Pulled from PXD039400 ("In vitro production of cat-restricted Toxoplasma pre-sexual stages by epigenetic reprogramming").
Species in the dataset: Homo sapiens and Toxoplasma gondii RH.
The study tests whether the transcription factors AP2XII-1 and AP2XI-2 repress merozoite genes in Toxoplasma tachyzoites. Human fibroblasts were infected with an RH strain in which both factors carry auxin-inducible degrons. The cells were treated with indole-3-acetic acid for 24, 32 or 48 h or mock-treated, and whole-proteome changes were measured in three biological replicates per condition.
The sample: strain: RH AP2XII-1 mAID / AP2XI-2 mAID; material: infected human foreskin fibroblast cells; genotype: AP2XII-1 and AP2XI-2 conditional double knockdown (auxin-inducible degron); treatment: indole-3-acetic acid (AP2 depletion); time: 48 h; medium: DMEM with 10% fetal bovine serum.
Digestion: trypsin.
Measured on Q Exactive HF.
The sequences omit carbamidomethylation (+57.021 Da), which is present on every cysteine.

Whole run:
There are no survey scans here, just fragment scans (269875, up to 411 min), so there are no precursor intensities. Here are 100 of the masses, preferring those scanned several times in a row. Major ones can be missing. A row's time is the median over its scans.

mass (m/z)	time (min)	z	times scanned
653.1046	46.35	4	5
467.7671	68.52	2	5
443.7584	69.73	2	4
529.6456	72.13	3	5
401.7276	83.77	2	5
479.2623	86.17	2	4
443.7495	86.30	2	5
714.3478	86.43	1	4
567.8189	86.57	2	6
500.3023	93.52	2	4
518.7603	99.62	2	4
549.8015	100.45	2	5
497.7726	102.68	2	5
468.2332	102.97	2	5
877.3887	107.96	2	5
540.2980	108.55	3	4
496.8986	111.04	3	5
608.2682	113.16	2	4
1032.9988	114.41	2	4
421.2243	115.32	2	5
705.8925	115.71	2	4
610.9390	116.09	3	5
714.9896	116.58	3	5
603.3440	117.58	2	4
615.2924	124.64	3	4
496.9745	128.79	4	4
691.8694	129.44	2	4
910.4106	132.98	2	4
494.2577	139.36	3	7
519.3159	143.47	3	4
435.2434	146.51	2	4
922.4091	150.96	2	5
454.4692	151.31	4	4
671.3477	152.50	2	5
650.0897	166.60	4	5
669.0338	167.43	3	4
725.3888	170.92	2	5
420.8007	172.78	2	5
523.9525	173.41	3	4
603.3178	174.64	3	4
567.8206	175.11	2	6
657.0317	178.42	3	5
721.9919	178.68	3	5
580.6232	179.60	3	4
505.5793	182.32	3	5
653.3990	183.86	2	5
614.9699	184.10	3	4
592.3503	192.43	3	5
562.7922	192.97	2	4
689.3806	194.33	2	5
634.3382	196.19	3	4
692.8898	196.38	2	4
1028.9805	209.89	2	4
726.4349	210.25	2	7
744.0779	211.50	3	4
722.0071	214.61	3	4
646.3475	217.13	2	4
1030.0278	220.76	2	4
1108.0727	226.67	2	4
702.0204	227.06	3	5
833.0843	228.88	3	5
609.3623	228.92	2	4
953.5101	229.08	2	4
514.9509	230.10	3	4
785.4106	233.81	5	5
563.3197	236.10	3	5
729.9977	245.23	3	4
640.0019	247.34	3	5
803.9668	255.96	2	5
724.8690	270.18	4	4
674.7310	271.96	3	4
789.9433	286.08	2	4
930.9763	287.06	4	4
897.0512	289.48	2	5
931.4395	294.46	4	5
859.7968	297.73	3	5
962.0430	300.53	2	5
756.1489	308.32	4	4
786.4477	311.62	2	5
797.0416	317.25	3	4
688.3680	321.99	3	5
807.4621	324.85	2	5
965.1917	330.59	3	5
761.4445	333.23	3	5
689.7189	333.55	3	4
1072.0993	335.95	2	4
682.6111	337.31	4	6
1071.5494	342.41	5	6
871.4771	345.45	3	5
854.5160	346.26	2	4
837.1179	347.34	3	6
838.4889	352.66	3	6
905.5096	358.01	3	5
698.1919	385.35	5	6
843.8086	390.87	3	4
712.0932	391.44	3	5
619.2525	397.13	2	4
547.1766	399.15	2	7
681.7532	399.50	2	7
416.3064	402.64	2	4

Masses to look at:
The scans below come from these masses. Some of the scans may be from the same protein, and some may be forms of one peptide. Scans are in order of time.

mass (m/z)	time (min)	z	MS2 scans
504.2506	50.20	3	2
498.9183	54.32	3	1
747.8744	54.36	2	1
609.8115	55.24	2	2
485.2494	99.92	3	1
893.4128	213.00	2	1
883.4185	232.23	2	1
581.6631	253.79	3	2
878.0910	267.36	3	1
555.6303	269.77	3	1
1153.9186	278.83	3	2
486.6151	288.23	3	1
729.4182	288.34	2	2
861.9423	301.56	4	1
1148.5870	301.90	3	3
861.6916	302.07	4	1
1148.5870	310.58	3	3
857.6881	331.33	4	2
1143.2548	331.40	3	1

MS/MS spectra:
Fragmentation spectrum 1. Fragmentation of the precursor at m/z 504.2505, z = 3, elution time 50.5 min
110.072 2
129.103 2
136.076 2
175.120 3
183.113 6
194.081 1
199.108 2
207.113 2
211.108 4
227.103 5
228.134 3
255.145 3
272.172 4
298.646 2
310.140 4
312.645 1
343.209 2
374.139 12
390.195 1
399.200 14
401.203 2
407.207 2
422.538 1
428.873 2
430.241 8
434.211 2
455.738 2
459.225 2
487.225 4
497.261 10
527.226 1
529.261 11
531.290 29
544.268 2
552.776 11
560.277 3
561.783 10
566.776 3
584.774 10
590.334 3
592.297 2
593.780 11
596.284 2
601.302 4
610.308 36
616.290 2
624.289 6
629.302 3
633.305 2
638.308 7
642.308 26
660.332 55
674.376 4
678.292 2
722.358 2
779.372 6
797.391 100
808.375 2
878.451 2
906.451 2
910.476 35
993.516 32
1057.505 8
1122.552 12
Identified fragments: {"y1": 175.120, "y2": 272.172, "y3": 343.209, "y4": 430.241, "y5": 531.290, "y6": 660.332, "y7": 797.391, "y7^2": 399.200, "y8": 910.476, "y8^2": 455.738, "y9": 1057.505, "y9^2": 529.261, "y10^2": 593.780, "y11^2": 642.308, "b2": 228.134, "b10^2": 584.774, "y2-17": 255.145, "y4-17^2": 207.113, "y7-18^2": 390.195, "y9-64": 993.516, "y9-64^2": 497.261, "y10-64": 1122.552, "y10-64^2": 561.783, "y11-64^2": 610.308, "y11-18^2": 633.305, "b2-17": 211.108, "PE-28 internal": 199.108, "PE internal": 227.103, "PEM(+15.99) internal": 374.139, "PEM(+15.99)I internal": 487.225, "EM(+15.99)IH internal": 527.226, "imm(H)": 110.072}
Candidate: LNPEM(+15.99)IHETSAPR (0.99)

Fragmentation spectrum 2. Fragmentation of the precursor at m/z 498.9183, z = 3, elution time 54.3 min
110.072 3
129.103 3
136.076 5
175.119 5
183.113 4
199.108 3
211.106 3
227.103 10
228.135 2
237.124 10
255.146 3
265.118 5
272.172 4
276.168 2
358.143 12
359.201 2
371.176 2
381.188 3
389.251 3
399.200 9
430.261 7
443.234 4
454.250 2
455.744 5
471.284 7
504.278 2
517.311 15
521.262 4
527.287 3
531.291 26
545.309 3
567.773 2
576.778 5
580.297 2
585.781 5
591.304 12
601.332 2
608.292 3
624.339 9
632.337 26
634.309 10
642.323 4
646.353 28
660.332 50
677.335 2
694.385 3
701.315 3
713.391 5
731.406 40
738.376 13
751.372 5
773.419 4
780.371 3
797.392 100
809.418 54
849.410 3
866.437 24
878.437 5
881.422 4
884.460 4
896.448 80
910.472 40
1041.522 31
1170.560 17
Compared with scan 1, this peptide measures about 16.00 Da lighter. Recurring here: scan 1's y1, y2, y5, y6, y7, y7^2, y8 and y8^2. Moved by the same mass, divided by the ion's charge: that scan's b10^2 to 576.778, y9 to 1041.522, y9^2 to 521.262, y10^2 to 585.781, y11^2 to 634.309.
Identified fragments: {"y1": 175.119, "y2": 272.172, "y5": 531.291, "y6": 660.332, "y7": 797.392, "y7^2": 399.200, "y8": 910.472, "y8^2": 455.744, "y9": 1041.522, "y9^2": 521.262, "y10": 1170.560, "y10^2": 585.781, "y11^2": 634.309, "b2": 228.135, "b10^2": 576.778, "y2-17": 255.146, "y6-18": 642.323, "y7-17": 780.371, "b2-17": 211.106, "b10-18^2": 567.773, "PE-28 internal": 199.108, "PE internal": 227.103, "PEM internal": 358.143, "imm(H)": 110.072}
Candidate: LNPEMIHETSAPR (0.99)

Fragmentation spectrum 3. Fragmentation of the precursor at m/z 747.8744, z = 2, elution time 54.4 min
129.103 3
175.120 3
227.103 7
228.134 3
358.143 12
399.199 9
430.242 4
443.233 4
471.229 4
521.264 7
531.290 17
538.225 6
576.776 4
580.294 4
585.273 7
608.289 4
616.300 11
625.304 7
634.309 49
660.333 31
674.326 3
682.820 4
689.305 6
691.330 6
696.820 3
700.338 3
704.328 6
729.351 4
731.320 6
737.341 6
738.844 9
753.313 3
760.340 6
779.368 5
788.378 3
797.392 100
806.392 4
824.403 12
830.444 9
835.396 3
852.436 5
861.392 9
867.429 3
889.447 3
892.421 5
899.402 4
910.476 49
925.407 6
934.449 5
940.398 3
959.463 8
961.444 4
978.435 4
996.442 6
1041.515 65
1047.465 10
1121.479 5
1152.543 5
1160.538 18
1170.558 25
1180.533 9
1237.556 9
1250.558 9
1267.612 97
The same neutral mass as scan 2, at another charge and at about the same time. Shared peaks include scan 2's y6, y7, y7^2, y8, y9, y9^2, y10 and y11^2.
Identified fragments: {"y1": 175.120, "y4": 430.242, "y5": 531.290, "y6": 660.333, "y7": 797.392, "y7^2": 399.199, "y8": 910.476, "y9": 1041.515, "y9^2": 521.264, "y10": 1170.558, "y11": 1267.612, "y11^2": 634.309, "y12^2": 691.330, "b2": 228.134, "b5": 585.273, "b10": 1152.543, "b10^2": 576.776, "y11-18^2": 625.304, "y12-17^2": 682.820, "PE internal": 227.103, "PEM internal": 358.143, "PEMI internal": 471.229, "PEMIH internal": 608.289}
Candidate: LNPEMIHETSAPR (0.99)

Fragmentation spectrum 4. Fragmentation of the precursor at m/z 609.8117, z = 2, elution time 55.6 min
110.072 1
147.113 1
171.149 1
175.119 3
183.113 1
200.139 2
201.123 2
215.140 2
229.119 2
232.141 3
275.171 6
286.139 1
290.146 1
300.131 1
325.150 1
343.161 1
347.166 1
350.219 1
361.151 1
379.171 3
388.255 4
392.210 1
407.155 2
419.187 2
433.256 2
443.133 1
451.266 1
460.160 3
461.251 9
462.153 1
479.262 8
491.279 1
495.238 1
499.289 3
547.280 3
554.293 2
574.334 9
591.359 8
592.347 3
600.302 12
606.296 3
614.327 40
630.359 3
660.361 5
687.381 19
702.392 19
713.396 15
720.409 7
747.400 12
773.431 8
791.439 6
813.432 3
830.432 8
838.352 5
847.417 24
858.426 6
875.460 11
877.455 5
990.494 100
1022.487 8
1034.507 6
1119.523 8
Identified fragments: {"y1": 175.119, "y2": 232.141, "y3": 347.166, "y6": 614.327, "y7": 713.396, "y10": 990.494, "b2": 229.119, "b3": 286.139, "b4": 343.161, "b4-18": 325.150, "a2": 201.123, "EGGY internal": 407.155}
Candidate: VEGGYVPAVN(+0.98)GR (0.98)

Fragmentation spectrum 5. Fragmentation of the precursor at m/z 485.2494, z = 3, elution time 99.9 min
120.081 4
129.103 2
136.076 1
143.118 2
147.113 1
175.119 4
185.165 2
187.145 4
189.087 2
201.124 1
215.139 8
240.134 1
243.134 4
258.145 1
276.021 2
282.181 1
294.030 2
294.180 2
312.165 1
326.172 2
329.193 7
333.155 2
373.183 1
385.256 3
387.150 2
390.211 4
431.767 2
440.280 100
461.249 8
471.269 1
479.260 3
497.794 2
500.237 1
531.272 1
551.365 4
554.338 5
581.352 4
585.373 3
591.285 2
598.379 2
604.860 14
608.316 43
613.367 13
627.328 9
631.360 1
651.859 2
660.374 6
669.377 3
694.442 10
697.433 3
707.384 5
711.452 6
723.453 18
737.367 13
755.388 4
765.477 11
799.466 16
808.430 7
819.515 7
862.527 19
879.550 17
Identified fragments: {"y1": 175.119, "y3": 390.211, "y4": 461.249, "y5": 608.316, "y6": 707.384, "y7": 808.430, "y3-17": 373.183, "y5-17": 591.285, "b4-18": 387.150, "b5-18": 500.237, "a2": 189.087, "imm(F)": 120.081}
Candidate: DTSTLQTVFATNR (0.99)

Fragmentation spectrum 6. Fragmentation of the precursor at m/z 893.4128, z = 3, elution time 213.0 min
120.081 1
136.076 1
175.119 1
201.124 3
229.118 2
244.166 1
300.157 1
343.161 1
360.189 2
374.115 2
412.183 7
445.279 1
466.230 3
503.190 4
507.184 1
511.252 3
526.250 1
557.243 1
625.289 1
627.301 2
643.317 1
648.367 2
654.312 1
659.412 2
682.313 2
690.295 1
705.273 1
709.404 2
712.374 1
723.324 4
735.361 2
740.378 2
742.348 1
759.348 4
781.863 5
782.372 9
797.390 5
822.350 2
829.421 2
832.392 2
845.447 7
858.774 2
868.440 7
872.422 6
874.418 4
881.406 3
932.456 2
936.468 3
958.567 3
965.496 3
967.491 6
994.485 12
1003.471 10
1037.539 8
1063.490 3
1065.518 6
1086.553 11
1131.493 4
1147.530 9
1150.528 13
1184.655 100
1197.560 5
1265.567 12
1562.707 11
Identified fragments: nothing assigned
Candidate: unassigned

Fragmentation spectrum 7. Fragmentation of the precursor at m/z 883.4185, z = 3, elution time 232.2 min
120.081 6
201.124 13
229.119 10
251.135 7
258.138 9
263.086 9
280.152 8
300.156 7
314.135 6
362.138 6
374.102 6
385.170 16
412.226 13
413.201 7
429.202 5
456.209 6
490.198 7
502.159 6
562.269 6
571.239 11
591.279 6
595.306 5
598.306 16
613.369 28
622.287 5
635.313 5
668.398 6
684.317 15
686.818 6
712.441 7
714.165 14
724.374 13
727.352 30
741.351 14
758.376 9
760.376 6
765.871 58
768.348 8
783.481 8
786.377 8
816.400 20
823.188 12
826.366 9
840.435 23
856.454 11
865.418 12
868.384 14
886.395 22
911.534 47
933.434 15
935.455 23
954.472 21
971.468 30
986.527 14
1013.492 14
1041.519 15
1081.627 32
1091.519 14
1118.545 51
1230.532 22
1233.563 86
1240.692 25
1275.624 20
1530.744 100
Identified fragments: {"y3": 412.226, "y4": 598.306, "y5": 727.352, "y6": 840.435, "y7": 971.468, "y8": 1118.545, "y9": 1233.563, "y12": 1530.744, "y12^2": 765.871, "y13^2": 816.400, "b2": 229.119, "b3": 300.156, "b4": 429.202, "a2": 201.124, "M(+15.99)DV internal": 362.138, "DVPT internal": 413.201, "QM(+15.99)DV internal": 490.198, "imm(F)": 120.081}
Candidate: DIAEQM(+15.99)DVPTPSIDFMIEWHQK picked at isotope +2 (0.98)

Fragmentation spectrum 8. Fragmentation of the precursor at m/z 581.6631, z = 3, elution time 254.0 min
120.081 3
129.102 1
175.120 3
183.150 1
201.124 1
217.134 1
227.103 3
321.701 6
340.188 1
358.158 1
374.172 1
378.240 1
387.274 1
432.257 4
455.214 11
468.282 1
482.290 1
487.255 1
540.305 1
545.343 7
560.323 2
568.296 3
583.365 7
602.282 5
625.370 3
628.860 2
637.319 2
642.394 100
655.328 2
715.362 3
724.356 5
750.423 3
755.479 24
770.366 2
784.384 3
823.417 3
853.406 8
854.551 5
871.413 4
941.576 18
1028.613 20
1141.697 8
Identified fragments: {"y1": 175.120, "y3": 432.257, "y4": 545.343, "y5": 642.394, "y5^2": 321.701, "y6": 755.479, "y6^2": 378.240, "y7": 854.551, "y8": 941.576, "y9": 1028.613, "y10": 1141.697, "y11^2": 628.860, "b3": 374.172, "b4": 487.255, "b5": 602.282, "b6": 715.362, "y5-17": 625.370, "b7-18": 784.384, "b8-18": 871.413, "a2": 217.134, "LS internal": 201.124, "PE internal": 227.103, "PEL internal": 340.188, "PELD internal": 455.214, "PIKE internal": 468.282, "PELDL internal": 568.296, "PELDLS internal": 655.328, "imm(F)": 120.081}
Candidate: FPELDLSSVLPIKER (0.99)

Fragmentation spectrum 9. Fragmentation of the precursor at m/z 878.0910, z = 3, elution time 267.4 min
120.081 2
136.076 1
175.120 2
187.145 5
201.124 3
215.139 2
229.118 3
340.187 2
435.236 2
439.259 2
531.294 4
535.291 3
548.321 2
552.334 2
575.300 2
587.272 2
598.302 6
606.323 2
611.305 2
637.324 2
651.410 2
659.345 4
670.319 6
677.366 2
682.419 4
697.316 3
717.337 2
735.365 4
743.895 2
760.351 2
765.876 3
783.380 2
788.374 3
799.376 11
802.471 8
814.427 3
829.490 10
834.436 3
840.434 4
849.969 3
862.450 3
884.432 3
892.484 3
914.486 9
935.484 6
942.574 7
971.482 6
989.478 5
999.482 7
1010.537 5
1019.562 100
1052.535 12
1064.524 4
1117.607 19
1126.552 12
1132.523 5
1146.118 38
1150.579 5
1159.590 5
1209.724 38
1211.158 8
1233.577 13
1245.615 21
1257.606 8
Identified fragments: {"y4": 598.302, "y6": 840.434, "y7": 971.482, "y9": 1233.577, "y11^2": 717.337, "y12^2": 765.876, "b2": 229.118, "a2": 201.124, "imm(F)": 120.081}
Candidate: DIAEQMDVPTPSIDFMIEWHQK picked at isotope +2 (0.60)

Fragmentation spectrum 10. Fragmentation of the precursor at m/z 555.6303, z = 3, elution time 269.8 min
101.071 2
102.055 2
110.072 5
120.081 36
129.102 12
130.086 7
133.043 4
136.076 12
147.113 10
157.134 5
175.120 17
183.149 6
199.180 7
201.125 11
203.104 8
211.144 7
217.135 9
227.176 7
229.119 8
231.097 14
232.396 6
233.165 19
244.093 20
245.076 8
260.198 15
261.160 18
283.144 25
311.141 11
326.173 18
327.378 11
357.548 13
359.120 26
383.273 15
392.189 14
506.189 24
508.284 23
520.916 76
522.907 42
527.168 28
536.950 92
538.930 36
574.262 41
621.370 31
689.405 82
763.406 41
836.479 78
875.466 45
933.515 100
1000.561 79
Identified fragments: {"y1": 147.113, "y2": 260.198, "y6": 689.405, "y7": 836.479, "y8": 933.515, "b2": 261.160, "y1-18": 129.102, "y1-17": 130.086, "a2": 233.165, "DIP internal": 326.173, "NED internal": 359.120, "FNED internal": 506.189, "imm(E)": 102.055, "imm(F)": 120.081, "imm(C(cam))": 133.043}
Candidate: LFNEDIPFGLCVLK (0.90)

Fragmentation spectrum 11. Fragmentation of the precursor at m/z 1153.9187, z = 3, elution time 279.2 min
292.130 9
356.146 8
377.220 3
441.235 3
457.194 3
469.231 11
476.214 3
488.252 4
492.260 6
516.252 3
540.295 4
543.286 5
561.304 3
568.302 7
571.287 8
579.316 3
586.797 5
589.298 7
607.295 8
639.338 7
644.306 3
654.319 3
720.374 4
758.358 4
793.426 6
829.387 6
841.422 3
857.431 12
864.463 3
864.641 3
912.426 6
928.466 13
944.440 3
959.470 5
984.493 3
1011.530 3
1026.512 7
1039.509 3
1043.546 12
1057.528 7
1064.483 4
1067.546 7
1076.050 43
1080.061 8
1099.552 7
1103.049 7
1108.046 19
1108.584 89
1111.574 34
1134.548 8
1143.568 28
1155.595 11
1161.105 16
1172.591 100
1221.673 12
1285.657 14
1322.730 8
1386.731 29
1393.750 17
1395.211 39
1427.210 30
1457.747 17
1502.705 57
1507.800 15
Identified fragments: {"y4": 492.260, "y5": 607.295, "y6": 720.374, "y7": 857.431, "y8": 928.466, "y10": 1172.591, "y10^2": 586.797, "y11": 1285.657, "y12": 1386.731, "y13": 1457.747, "y17^2": 959.470, "y20^2": 1108.046, "y21^2": 1143.568, "b3": 292.130, "b27^2": 1427.210, "y5-64": 543.286, "y10-64": 1108.584, "y11-64": 1221.673, "y12-64": 1322.730, "y13-64": 1393.750, "y14-64": 1507.800, "y15-18^2": 841.422, "y20-64^2": 1076.050, "y20-17^2": 1099.552, "y21-64^2": 1111.574, "y21-18^2": 1134.548, "b5-18": 488.252, "b6-18": 589.298, "b9-18": 944.440, "b10-18": 1057.528, "PEE internal": 356.146, "TPEE internal": 457.194, "PEEI internal": 469.231, "PSLM(+15.99)A internal": 516.252, "PEEIV internal": 568.302, "PEEIVA internal": 639.338, "PSLM(+15.99)AQ internal": 644.306}
Candidate: AYGLTTPEEIVAPSLM(+15.99)AQNATLPFAHIDM(+15.99)LGR (0.90)

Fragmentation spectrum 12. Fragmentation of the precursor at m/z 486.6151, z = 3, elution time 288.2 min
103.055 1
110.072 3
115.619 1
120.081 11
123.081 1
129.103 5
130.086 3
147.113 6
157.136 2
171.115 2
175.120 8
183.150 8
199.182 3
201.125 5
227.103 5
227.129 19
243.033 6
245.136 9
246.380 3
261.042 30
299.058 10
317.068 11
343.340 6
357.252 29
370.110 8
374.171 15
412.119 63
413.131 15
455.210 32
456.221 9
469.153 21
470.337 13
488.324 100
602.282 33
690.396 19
Relative to scan 8, this peptide measures about 285.14 Da lighter. Recurring here: that scan's b3 and b5. Shifted by that mass: that scan's y3 to 147.113 (y1 here), y5 to 357.252 (y3 here), y6 to 470.337 (y4 here).
Identified fragments: {"y1": 147.113, "y3": 357.252, "y4": 470.337, "b3": 374.171, "b5": 602.282, "y1-18": 129.103, "y1-17": 130.086, "imm(F)": 120.081}
Candidate: FPELDLSSVLPIK (0.90)

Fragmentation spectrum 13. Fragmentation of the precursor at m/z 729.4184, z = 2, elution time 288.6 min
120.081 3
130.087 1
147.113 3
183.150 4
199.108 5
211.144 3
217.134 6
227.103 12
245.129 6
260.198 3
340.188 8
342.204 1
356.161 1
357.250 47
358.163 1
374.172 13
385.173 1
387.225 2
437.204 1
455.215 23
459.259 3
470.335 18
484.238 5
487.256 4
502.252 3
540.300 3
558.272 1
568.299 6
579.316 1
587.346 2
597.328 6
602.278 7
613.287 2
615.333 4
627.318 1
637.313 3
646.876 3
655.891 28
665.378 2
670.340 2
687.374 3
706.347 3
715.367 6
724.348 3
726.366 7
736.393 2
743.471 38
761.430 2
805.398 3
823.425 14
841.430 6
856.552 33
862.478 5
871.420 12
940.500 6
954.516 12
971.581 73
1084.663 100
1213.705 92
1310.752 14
The same neutral mass as scan 12, in a different charge state and at about the same time. The peaks in common include that scan's b3, b5, y1, y3 and y4.
Identified fragments: {"y1": 147.113, "y2": 260.198, "y3": 357.250, "y4": 470.335, "y7": 743.471, "y8": 856.552, "y9": 971.581, "y10": 1084.663, "y11": 1213.705, "y12": 1310.752, "b2": 245.129, "b3": 374.172, "b4": 487.256, "b5": 602.278, "b6": 715.367, "y1-17": 130.087, "y12-18^2": 646.876, "b3-18": 356.161, "b8-18": 871.420, "a2": 217.134, "a4": 459.259, "a6": 687.374, "LP-28 internal": 183.150, "PE-28 internal": 199.108, "LP internal": 211.144, "PE internal": 227.103, "PEL internal": 340.188, "LDL internal": 342.204, "ELD internal": 358.163, "LSSV internal": 387.225, "PELD internal": 455.215, "PELDL internal": 568.299, "imm(F)": 120.081}
Candidate: FPELDLSSVLPIK (0.99)

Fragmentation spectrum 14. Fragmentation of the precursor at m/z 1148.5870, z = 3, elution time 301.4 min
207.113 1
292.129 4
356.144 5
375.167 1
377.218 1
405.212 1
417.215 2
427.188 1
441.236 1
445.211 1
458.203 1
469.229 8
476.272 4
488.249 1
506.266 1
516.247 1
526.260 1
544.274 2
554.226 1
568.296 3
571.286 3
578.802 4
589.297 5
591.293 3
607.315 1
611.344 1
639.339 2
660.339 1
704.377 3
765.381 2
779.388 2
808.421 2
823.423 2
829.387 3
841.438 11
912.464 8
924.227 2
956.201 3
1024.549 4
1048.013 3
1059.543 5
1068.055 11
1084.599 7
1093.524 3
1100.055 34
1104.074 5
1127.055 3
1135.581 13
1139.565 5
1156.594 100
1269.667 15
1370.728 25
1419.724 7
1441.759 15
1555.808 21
Relative to scan 11, this peptide measures about 16.00 Da lighter. Recurring here: that scan's b3. Shifted by that mass: that scan's y4 to 476.272, y5 to 591.293, y6 to 704.377, y7 to 841.438, y8 to 912.464.
Identified fragments: {"y4": 476.272, "y5": 591.293, "y6": 704.377, "y7": 841.438, "y8": 912.464, "y9": 1059.543, "y10": 1156.594, "y10^2": 578.802, "y11": 1269.667, "y12": 1370.728, "y13": 1441.759, "y14": 1555.808, "y20^2": 1100.055, "y21^2": 1135.581, "b3": 292.129, "b4": 405.212, "b5": 506.266, "b6": 607.315, "y7-18": 823.423, "y10-17": 1139.565, "y20-64^2": 1068.055, "y21-17^2": 1127.055, "b5-18": 488.249, "b6-18": 589.297, "a2": 207.113, "a4": 377.218, "PEE internal": 356.144, "PSLM(+15.99) internal": 445.211, "PEEI internal": 469.229, "PSLM(+15.99)A internal": 516.247, "PEEIV internal": 568.296, "PEEIVA internal": 639.339}
Candidate: AYGLTTPEEIVAPSLM(+15.99)AQNATLPFAHIDMLGR (0.99)

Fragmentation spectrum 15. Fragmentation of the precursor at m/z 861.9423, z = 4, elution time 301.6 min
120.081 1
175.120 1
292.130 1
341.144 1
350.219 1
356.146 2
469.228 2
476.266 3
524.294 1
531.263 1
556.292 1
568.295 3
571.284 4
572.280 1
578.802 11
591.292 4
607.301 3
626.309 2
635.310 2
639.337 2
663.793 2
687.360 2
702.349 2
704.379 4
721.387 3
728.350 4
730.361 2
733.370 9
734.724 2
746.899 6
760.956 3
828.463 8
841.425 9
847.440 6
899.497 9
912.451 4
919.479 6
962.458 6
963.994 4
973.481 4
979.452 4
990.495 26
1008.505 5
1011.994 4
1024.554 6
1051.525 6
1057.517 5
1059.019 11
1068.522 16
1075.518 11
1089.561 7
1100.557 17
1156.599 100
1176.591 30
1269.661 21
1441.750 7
Against scan 14, this peptide measures about 1.00 Da heavier. The peaks in common include that scan's y4, y5, y6, y7, y10, y10^2, y11 and y13. Moved by the same mass, divided by the ion's charge: that scan's y20^2 to 1100.557.
Identified fragments: {"y1": 175.120, "y4": 476.266, "y5": 591.292, "y6": 704.379, "y7": 841.425, "y10": 1156.599, "y10^2": 578.802, "y11": 1269.661, "y13": 1441.750, "y13^2": 721.387, "y18^2": 1008.505, "y20^2": 1100.557, "b3": 292.130, "b6": 607.301, "b9": 962.458, "b10": 1075.518, "y6-17": 687.360, "y22-18^2": 1176.591, "b10-18": 1057.517, "PEE internal": 356.146, "PEEI internal": 469.228, "PEEIVA internal": 639.337, "imm(F)": 120.081}
Candidate: AYGLTTPEEIVAPSLM(+15.99)AQN(+0.98)ATLPFAHIDMLGR (0.55) or AYGLTTPEEIVAPSLM(+15.99)AQNATLPFAHIDMLGR picked at isotope +1 (0.20) or AYGLTTPEEIVAPSLM(+15.99)AQ(+0.98)NATLPFAHIDMLGR (0.10)

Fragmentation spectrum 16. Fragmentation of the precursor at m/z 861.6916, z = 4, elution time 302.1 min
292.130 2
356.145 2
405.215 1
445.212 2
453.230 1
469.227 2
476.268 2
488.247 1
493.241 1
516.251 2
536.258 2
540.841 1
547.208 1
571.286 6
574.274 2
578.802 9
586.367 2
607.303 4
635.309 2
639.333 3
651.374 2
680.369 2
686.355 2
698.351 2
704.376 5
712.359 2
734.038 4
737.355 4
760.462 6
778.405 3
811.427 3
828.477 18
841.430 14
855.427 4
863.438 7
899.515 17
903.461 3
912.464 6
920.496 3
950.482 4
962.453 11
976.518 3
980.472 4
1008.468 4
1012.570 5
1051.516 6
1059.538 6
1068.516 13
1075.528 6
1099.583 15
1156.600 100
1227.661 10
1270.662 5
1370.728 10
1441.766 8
The same neutral mass as scan 14, at another charge. The peaks in common include scan 14's y6, y7, y8, y9, y10, y10^2, y12 and y13.
Identified fragments: {"y4": 476.268, "y6": 704.376, "y7": 841.430, "y8": 912.464, "y9": 1059.538, "y10": 1156.600, "y10^2": 578.802, "y12": 1370.728, "y13": 1441.766, "y14^2": 778.405, "y19^2": 1051.516, "b3": 292.130, "b4": 405.215, "b6": 607.303, "b9": 962.453, "b10": 1075.528, "y5-17": 574.274, "b5-18": 488.247, "b7-18": 686.355, "PEE internal": 356.145, "PSLM(+15.99) internal": 445.212, "PEEI internal": 469.227, "PSLM(+15.99)A internal": 516.251, "PEEIVA internal": 639.333}
Candidate: AYGLTTPEEIVAPSLM(+15.99)AQNATLPFAHIDMLGR (0.90)

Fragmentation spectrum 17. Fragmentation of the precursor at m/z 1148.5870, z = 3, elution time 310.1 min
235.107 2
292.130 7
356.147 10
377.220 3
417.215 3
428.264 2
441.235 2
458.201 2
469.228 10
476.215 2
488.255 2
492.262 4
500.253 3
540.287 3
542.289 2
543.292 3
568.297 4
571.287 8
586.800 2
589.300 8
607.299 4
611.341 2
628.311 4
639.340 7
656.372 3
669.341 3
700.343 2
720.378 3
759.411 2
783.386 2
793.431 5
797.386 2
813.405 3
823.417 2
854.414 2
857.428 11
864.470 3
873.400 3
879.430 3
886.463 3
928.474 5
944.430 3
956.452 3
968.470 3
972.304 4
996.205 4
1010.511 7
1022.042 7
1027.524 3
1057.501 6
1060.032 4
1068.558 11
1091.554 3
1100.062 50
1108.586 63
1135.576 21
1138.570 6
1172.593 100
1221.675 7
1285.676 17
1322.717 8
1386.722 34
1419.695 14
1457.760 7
The same precursor as scan 14, but 9 min later. A modification may sit on another residue here, which would move the fragments between the two sites. Shared peaks include scan 14's b3, y20^2 and y21^2.
Identified fragments: {"y4": 492.262, "y6": 720.378, "y7": 857.428, "y8": 928.474, "y10": 1172.593, "y10^2": 586.800, "y11": 1285.676, "y12": 1386.722, "y13": 1457.760, "y20^2": 1100.062, "y21^2": 1135.576, "b2": 235.107, "b3": 292.130, "y4-64": 428.264, "y5-64": 543.292, "y6-64": 656.372, "y7-64": 793.431, "y8-64": 864.470, "y10-64": 1108.586, "y11-64": 1221.675, "y12-64": 1322.717, "y20-17^2": 1091.554, "b5-18": 488.255, "b6-18": 589.300, "b9-18": 944.430, "PEE internal": 356.147, "PEEI internal": 469.228, "PSLMA internal": 500.253, "PEEIV internal": 568.297, "PSLMAQ internal": 628.311, "PEEIVA internal": 639.340}
Candidate: AYGLTTPEEIVAPSLMAQNATLPFAHIDM(+15.99)LGR (0.90)

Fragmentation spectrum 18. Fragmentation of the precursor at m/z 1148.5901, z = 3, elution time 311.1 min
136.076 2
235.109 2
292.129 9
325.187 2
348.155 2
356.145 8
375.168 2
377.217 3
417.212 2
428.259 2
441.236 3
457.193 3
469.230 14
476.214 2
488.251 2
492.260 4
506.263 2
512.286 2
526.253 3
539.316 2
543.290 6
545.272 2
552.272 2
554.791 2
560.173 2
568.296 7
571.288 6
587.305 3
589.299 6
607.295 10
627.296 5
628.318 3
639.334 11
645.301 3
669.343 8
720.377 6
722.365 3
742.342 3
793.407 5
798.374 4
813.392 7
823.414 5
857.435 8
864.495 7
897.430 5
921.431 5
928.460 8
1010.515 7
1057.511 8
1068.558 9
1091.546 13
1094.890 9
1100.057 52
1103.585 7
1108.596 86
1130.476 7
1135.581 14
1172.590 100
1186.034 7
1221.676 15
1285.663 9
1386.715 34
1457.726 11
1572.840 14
Same precursor as scan 14, but 10 min later. A modification may sit on another residue here, which would move the fragments between the two sites. Shared peaks include that scan's b3, b5, y20^2 and y21^2.
Identified fragments: {"y4": 492.260, "y5": 607.295, "y6": 720.377, "y7": 857.435, "y8": 928.460, "y10": 1172.590, "y11": 1285.663, "y12": 1386.715, "y20^2": 1100.057, "y21^2": 1135.581, "b2": 235.109, "b3": 292.129, "b5": 506.263, "y4-64": 428.259, "y5-64": 543.290, "y10-64": 1108.596, "y11-64": 1221.676, "y20-17^2": 1091.546, "b5-18": 488.251, "b6-18": 589.299, "b10-18": 1057.511, "PEE internal": 356.145, "TPEE internal": 457.193, "PEEI internal": 469.230, "PEEIV internal": 568.296, "PEEIVA internal": 639.334, "imm(Y)": 136.076}
Candidate: AYGLTTPEEIVAPSLMAQNATLPFAHIDM(+15.99)LGR (0.90)

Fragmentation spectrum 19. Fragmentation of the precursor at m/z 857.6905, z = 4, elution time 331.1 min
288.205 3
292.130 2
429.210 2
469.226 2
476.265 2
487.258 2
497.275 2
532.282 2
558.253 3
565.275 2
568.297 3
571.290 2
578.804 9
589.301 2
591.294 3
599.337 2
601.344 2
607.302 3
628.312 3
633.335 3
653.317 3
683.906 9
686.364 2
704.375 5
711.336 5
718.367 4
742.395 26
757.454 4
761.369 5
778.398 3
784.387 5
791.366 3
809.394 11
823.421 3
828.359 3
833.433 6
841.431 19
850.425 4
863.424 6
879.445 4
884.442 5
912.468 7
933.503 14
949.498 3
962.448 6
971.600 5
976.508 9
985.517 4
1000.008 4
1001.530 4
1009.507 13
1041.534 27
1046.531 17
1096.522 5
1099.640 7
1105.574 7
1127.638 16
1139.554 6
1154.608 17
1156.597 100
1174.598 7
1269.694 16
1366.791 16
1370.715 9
Relative to scan 16, this peptide measures about 16.00 Da lighter. Recurring here: that scan's b9, y4, y7, y8, y10, y10^2, y12 and y14^2.
Identified fragments: {"y4": 476.265, "y5": 591.294, "y7": 841.431, "y8": 912.468, "y10": 1156.597, "y10^2": 578.804, "y11": 1269.694, "y12": 1370.715, "y14^2": 778.398, "y18^2": 1000.008, "b3": 292.130, "b6": 607.302, "b7": 704.375, "b9": 962.448, "b11": 1174.598, "y7-18": 823.421, "y9-18": 1041.534, "y10-17": 1139.554, "y15-18^2": 833.433, "b6-18": 589.301, "b7-18": 686.364, "PEEIV internal": 568.297, "PSLMAQ internal": 628.312}
Candidate: AYGLTTPEEIVAPSLMAQNATLPFAHIDMLGR (0.90)

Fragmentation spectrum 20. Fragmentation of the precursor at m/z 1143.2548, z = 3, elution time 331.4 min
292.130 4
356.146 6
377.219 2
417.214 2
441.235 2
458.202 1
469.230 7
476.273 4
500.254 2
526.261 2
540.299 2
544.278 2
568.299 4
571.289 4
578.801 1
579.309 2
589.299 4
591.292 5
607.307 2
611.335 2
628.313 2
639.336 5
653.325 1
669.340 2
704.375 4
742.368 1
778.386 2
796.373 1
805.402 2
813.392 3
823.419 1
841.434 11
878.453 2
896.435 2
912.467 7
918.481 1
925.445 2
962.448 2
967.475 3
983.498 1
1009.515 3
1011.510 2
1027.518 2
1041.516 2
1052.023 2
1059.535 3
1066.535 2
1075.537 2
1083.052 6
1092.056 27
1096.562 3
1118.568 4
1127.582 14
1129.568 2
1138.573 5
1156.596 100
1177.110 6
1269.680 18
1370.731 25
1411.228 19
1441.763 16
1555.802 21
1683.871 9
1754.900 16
The same neutral mass as scan 19, at another charge and at about the same time. The peaks in common include that scan's y4, y5, y7, y8, y10, y10^2, y11 and y12.
Identified fragments: {"y4": 476.273, "y5": 591.292, "y7": 841.434, "y8": 912.467, "y9": 1059.535, "y10": 1156.596, "y10^2": 578.801, "y11": 1269.680, "y12": 1370.731, "y13": 1441.763, "y14": 1555.802, "y15": 1683.871, "y16": 1754.900, "y20^2": 1092.056, "y21^2": 1127.582, "y22^2": 1177.110, "y26^2": 1411.228, "b3": 292.130, "b6": 607.307, "b9": 962.448, "b10": 1075.537, "y7-18": 823.419, "y9-18": 1041.516, "y10-18": 1138.573, "y20-18^2": 1083.052, "y21-18^2": 1118.568, "b6-18": 589.299, "PEE internal": 356.146, "PEEI internal": 469.230, "PSLMA internal": 500.254, "PEEIV internal": 568.299, "PSLMAQ internal": 628.313, "PEEIVA internal": 639.336, "y10^2 M+1": 579.309}
Candidate: AYGLTTPEEIVAPSLMAQNATLPFAHIDMLGR (0.99)

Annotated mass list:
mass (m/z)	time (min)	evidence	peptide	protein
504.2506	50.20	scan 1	LNPEM(+15.99)IHETSAPR	NAD/NADP octopine/nopaline dehydrogenase, alpha-helical domain-containing protein (A0A7J6KAM2)
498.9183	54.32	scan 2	LNPEMIHETSAPR	NAD/NADP octopine/nopaline dehydrogenase, alpha-helical domain-containing protein (A0A7J6KAM2)
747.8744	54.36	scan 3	LNPEMIHETSAPR	NAD/NADP octopine/nopaline dehydrogenase, alpha-helical domain-containing protein (A0A7J6KAM2)
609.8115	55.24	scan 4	VEGGYVPAVN(+0.98)GR	NAD/NADP octopine/nopaline dehydrogenase, alpha-helical domain-containing protein (A0A7J6KAM2)
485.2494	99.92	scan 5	DTSTLQTVFATNR	NAD/NADP octopine/nopaline dehydrogenase, alpha-helical domain-containing protein (A0A7J6KAM2)
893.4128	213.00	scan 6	unassigned	-
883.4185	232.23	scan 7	DIAEQM(+15.99)DVPTPSIDFMIEWHQK picked at isotope +2	NAD/NADP octopine/nopaline dehydrogenase, alpha-helical domain-containing protein (A0A7J6KAM2)
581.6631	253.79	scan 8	FPELDLSSVLPIKER	NAD/NADP octopine/nopaline dehydrogenase, alpha-helical domain-containing protein (A0A7J6KAM2)
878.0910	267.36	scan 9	DIAEQMDVPTPSIDFMIEWHQK picked at isotope +2 (uncertain)	NAD/NADP octopine/nopaline dehydrogenase, alpha-helical domain-containing protein (A0A7J6KAM2), if the peptide is right
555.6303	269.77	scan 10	LFNEDIPFGLCVLK	NAD/NADP octopine/nopaline dehydrogenase, alpha-helical domain-containing protein (A0A7J6KAM2)
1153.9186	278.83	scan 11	AYGLTTPEEIVAPSLM(+15.99)AQNATLPFAHIDM(+15.99)LGR	NAD/NADP octopine/nopaline dehydrogenase, alpha-helical domain-containing protein (A0A7J6KAM2)
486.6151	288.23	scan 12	FPELDLSSVLPIK	NAD/NADP octopine/nopaline dehydrogenase, alpha-helical domain-containing protein (A0A7J6KAM2)
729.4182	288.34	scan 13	FPELDLSSVLPIK	NAD/NADP octopine/nopaline dehydrogenase, alpha-helical domain-containing protein (A0A7J6KAM2)
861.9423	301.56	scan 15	AYGLTTPEEIVAPSLM(+15.99)AQN(+0.98)ATLPFAHIDMLGR (uncertain)	NAD/NADP octopine/nopaline dehydrogenase, alpha-helical domain-containing protein (A0A7J6KAM2)
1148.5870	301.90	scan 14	AYGLTTPEEIVAPSLM(+15.99)AQNATLPFAHIDMLGR	NAD/NADP octopine/nopaline dehydrogenase, alpha-helical domain-containing protein (A0A7J6KAM2)
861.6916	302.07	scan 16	AYGLTTPEEIVAPSLM(+15.99)AQNATLPFAHIDMLGR	NAD/NADP octopine/nopaline dehydrogenase, alpha-helical domain-containing protein (A0A7J6KAM2)
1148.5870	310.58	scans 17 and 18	AYGLTTPEEIVAPSLMAQNATLPFAHIDM(+15.99)LGR	NAD/NADP octopine/nopaline dehydrogenase, alpha-helical domain-containing protein (A0A7J6KAM2)
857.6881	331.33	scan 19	AYGLTTPEEIVAPSLMAQNATLPFAHIDMLGR	NAD/NADP octopine/nopaline dehydrogenase, alpha-helical domain-containing protein (A0A7J6KAM2)
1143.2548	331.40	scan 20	AYGLTTPEEIVAPSLMAQNATLPFAHIDMLGR	NAD/NADP octopine/nopaline dehydrogenase, alpha-helical domain-containing protein (A0A7J6KAM2)

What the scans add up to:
- Scans 1, 2, 3, 4, 5, 7, 8, 10, 11, 12, 13, 14, 15, 16, 17, 18, 19 and 20: 8 peptides of NAD/NADP octopine/nopaline dehydrogenase, alpha-helical domain-containing protein (TGRH88_014870, A0A7J6KAM2, Toxoplasma gondii). These scans cover residues 280-294, 305-317, 329-376 and 388-432 of its 435 residues. Scan 9 may belong here too.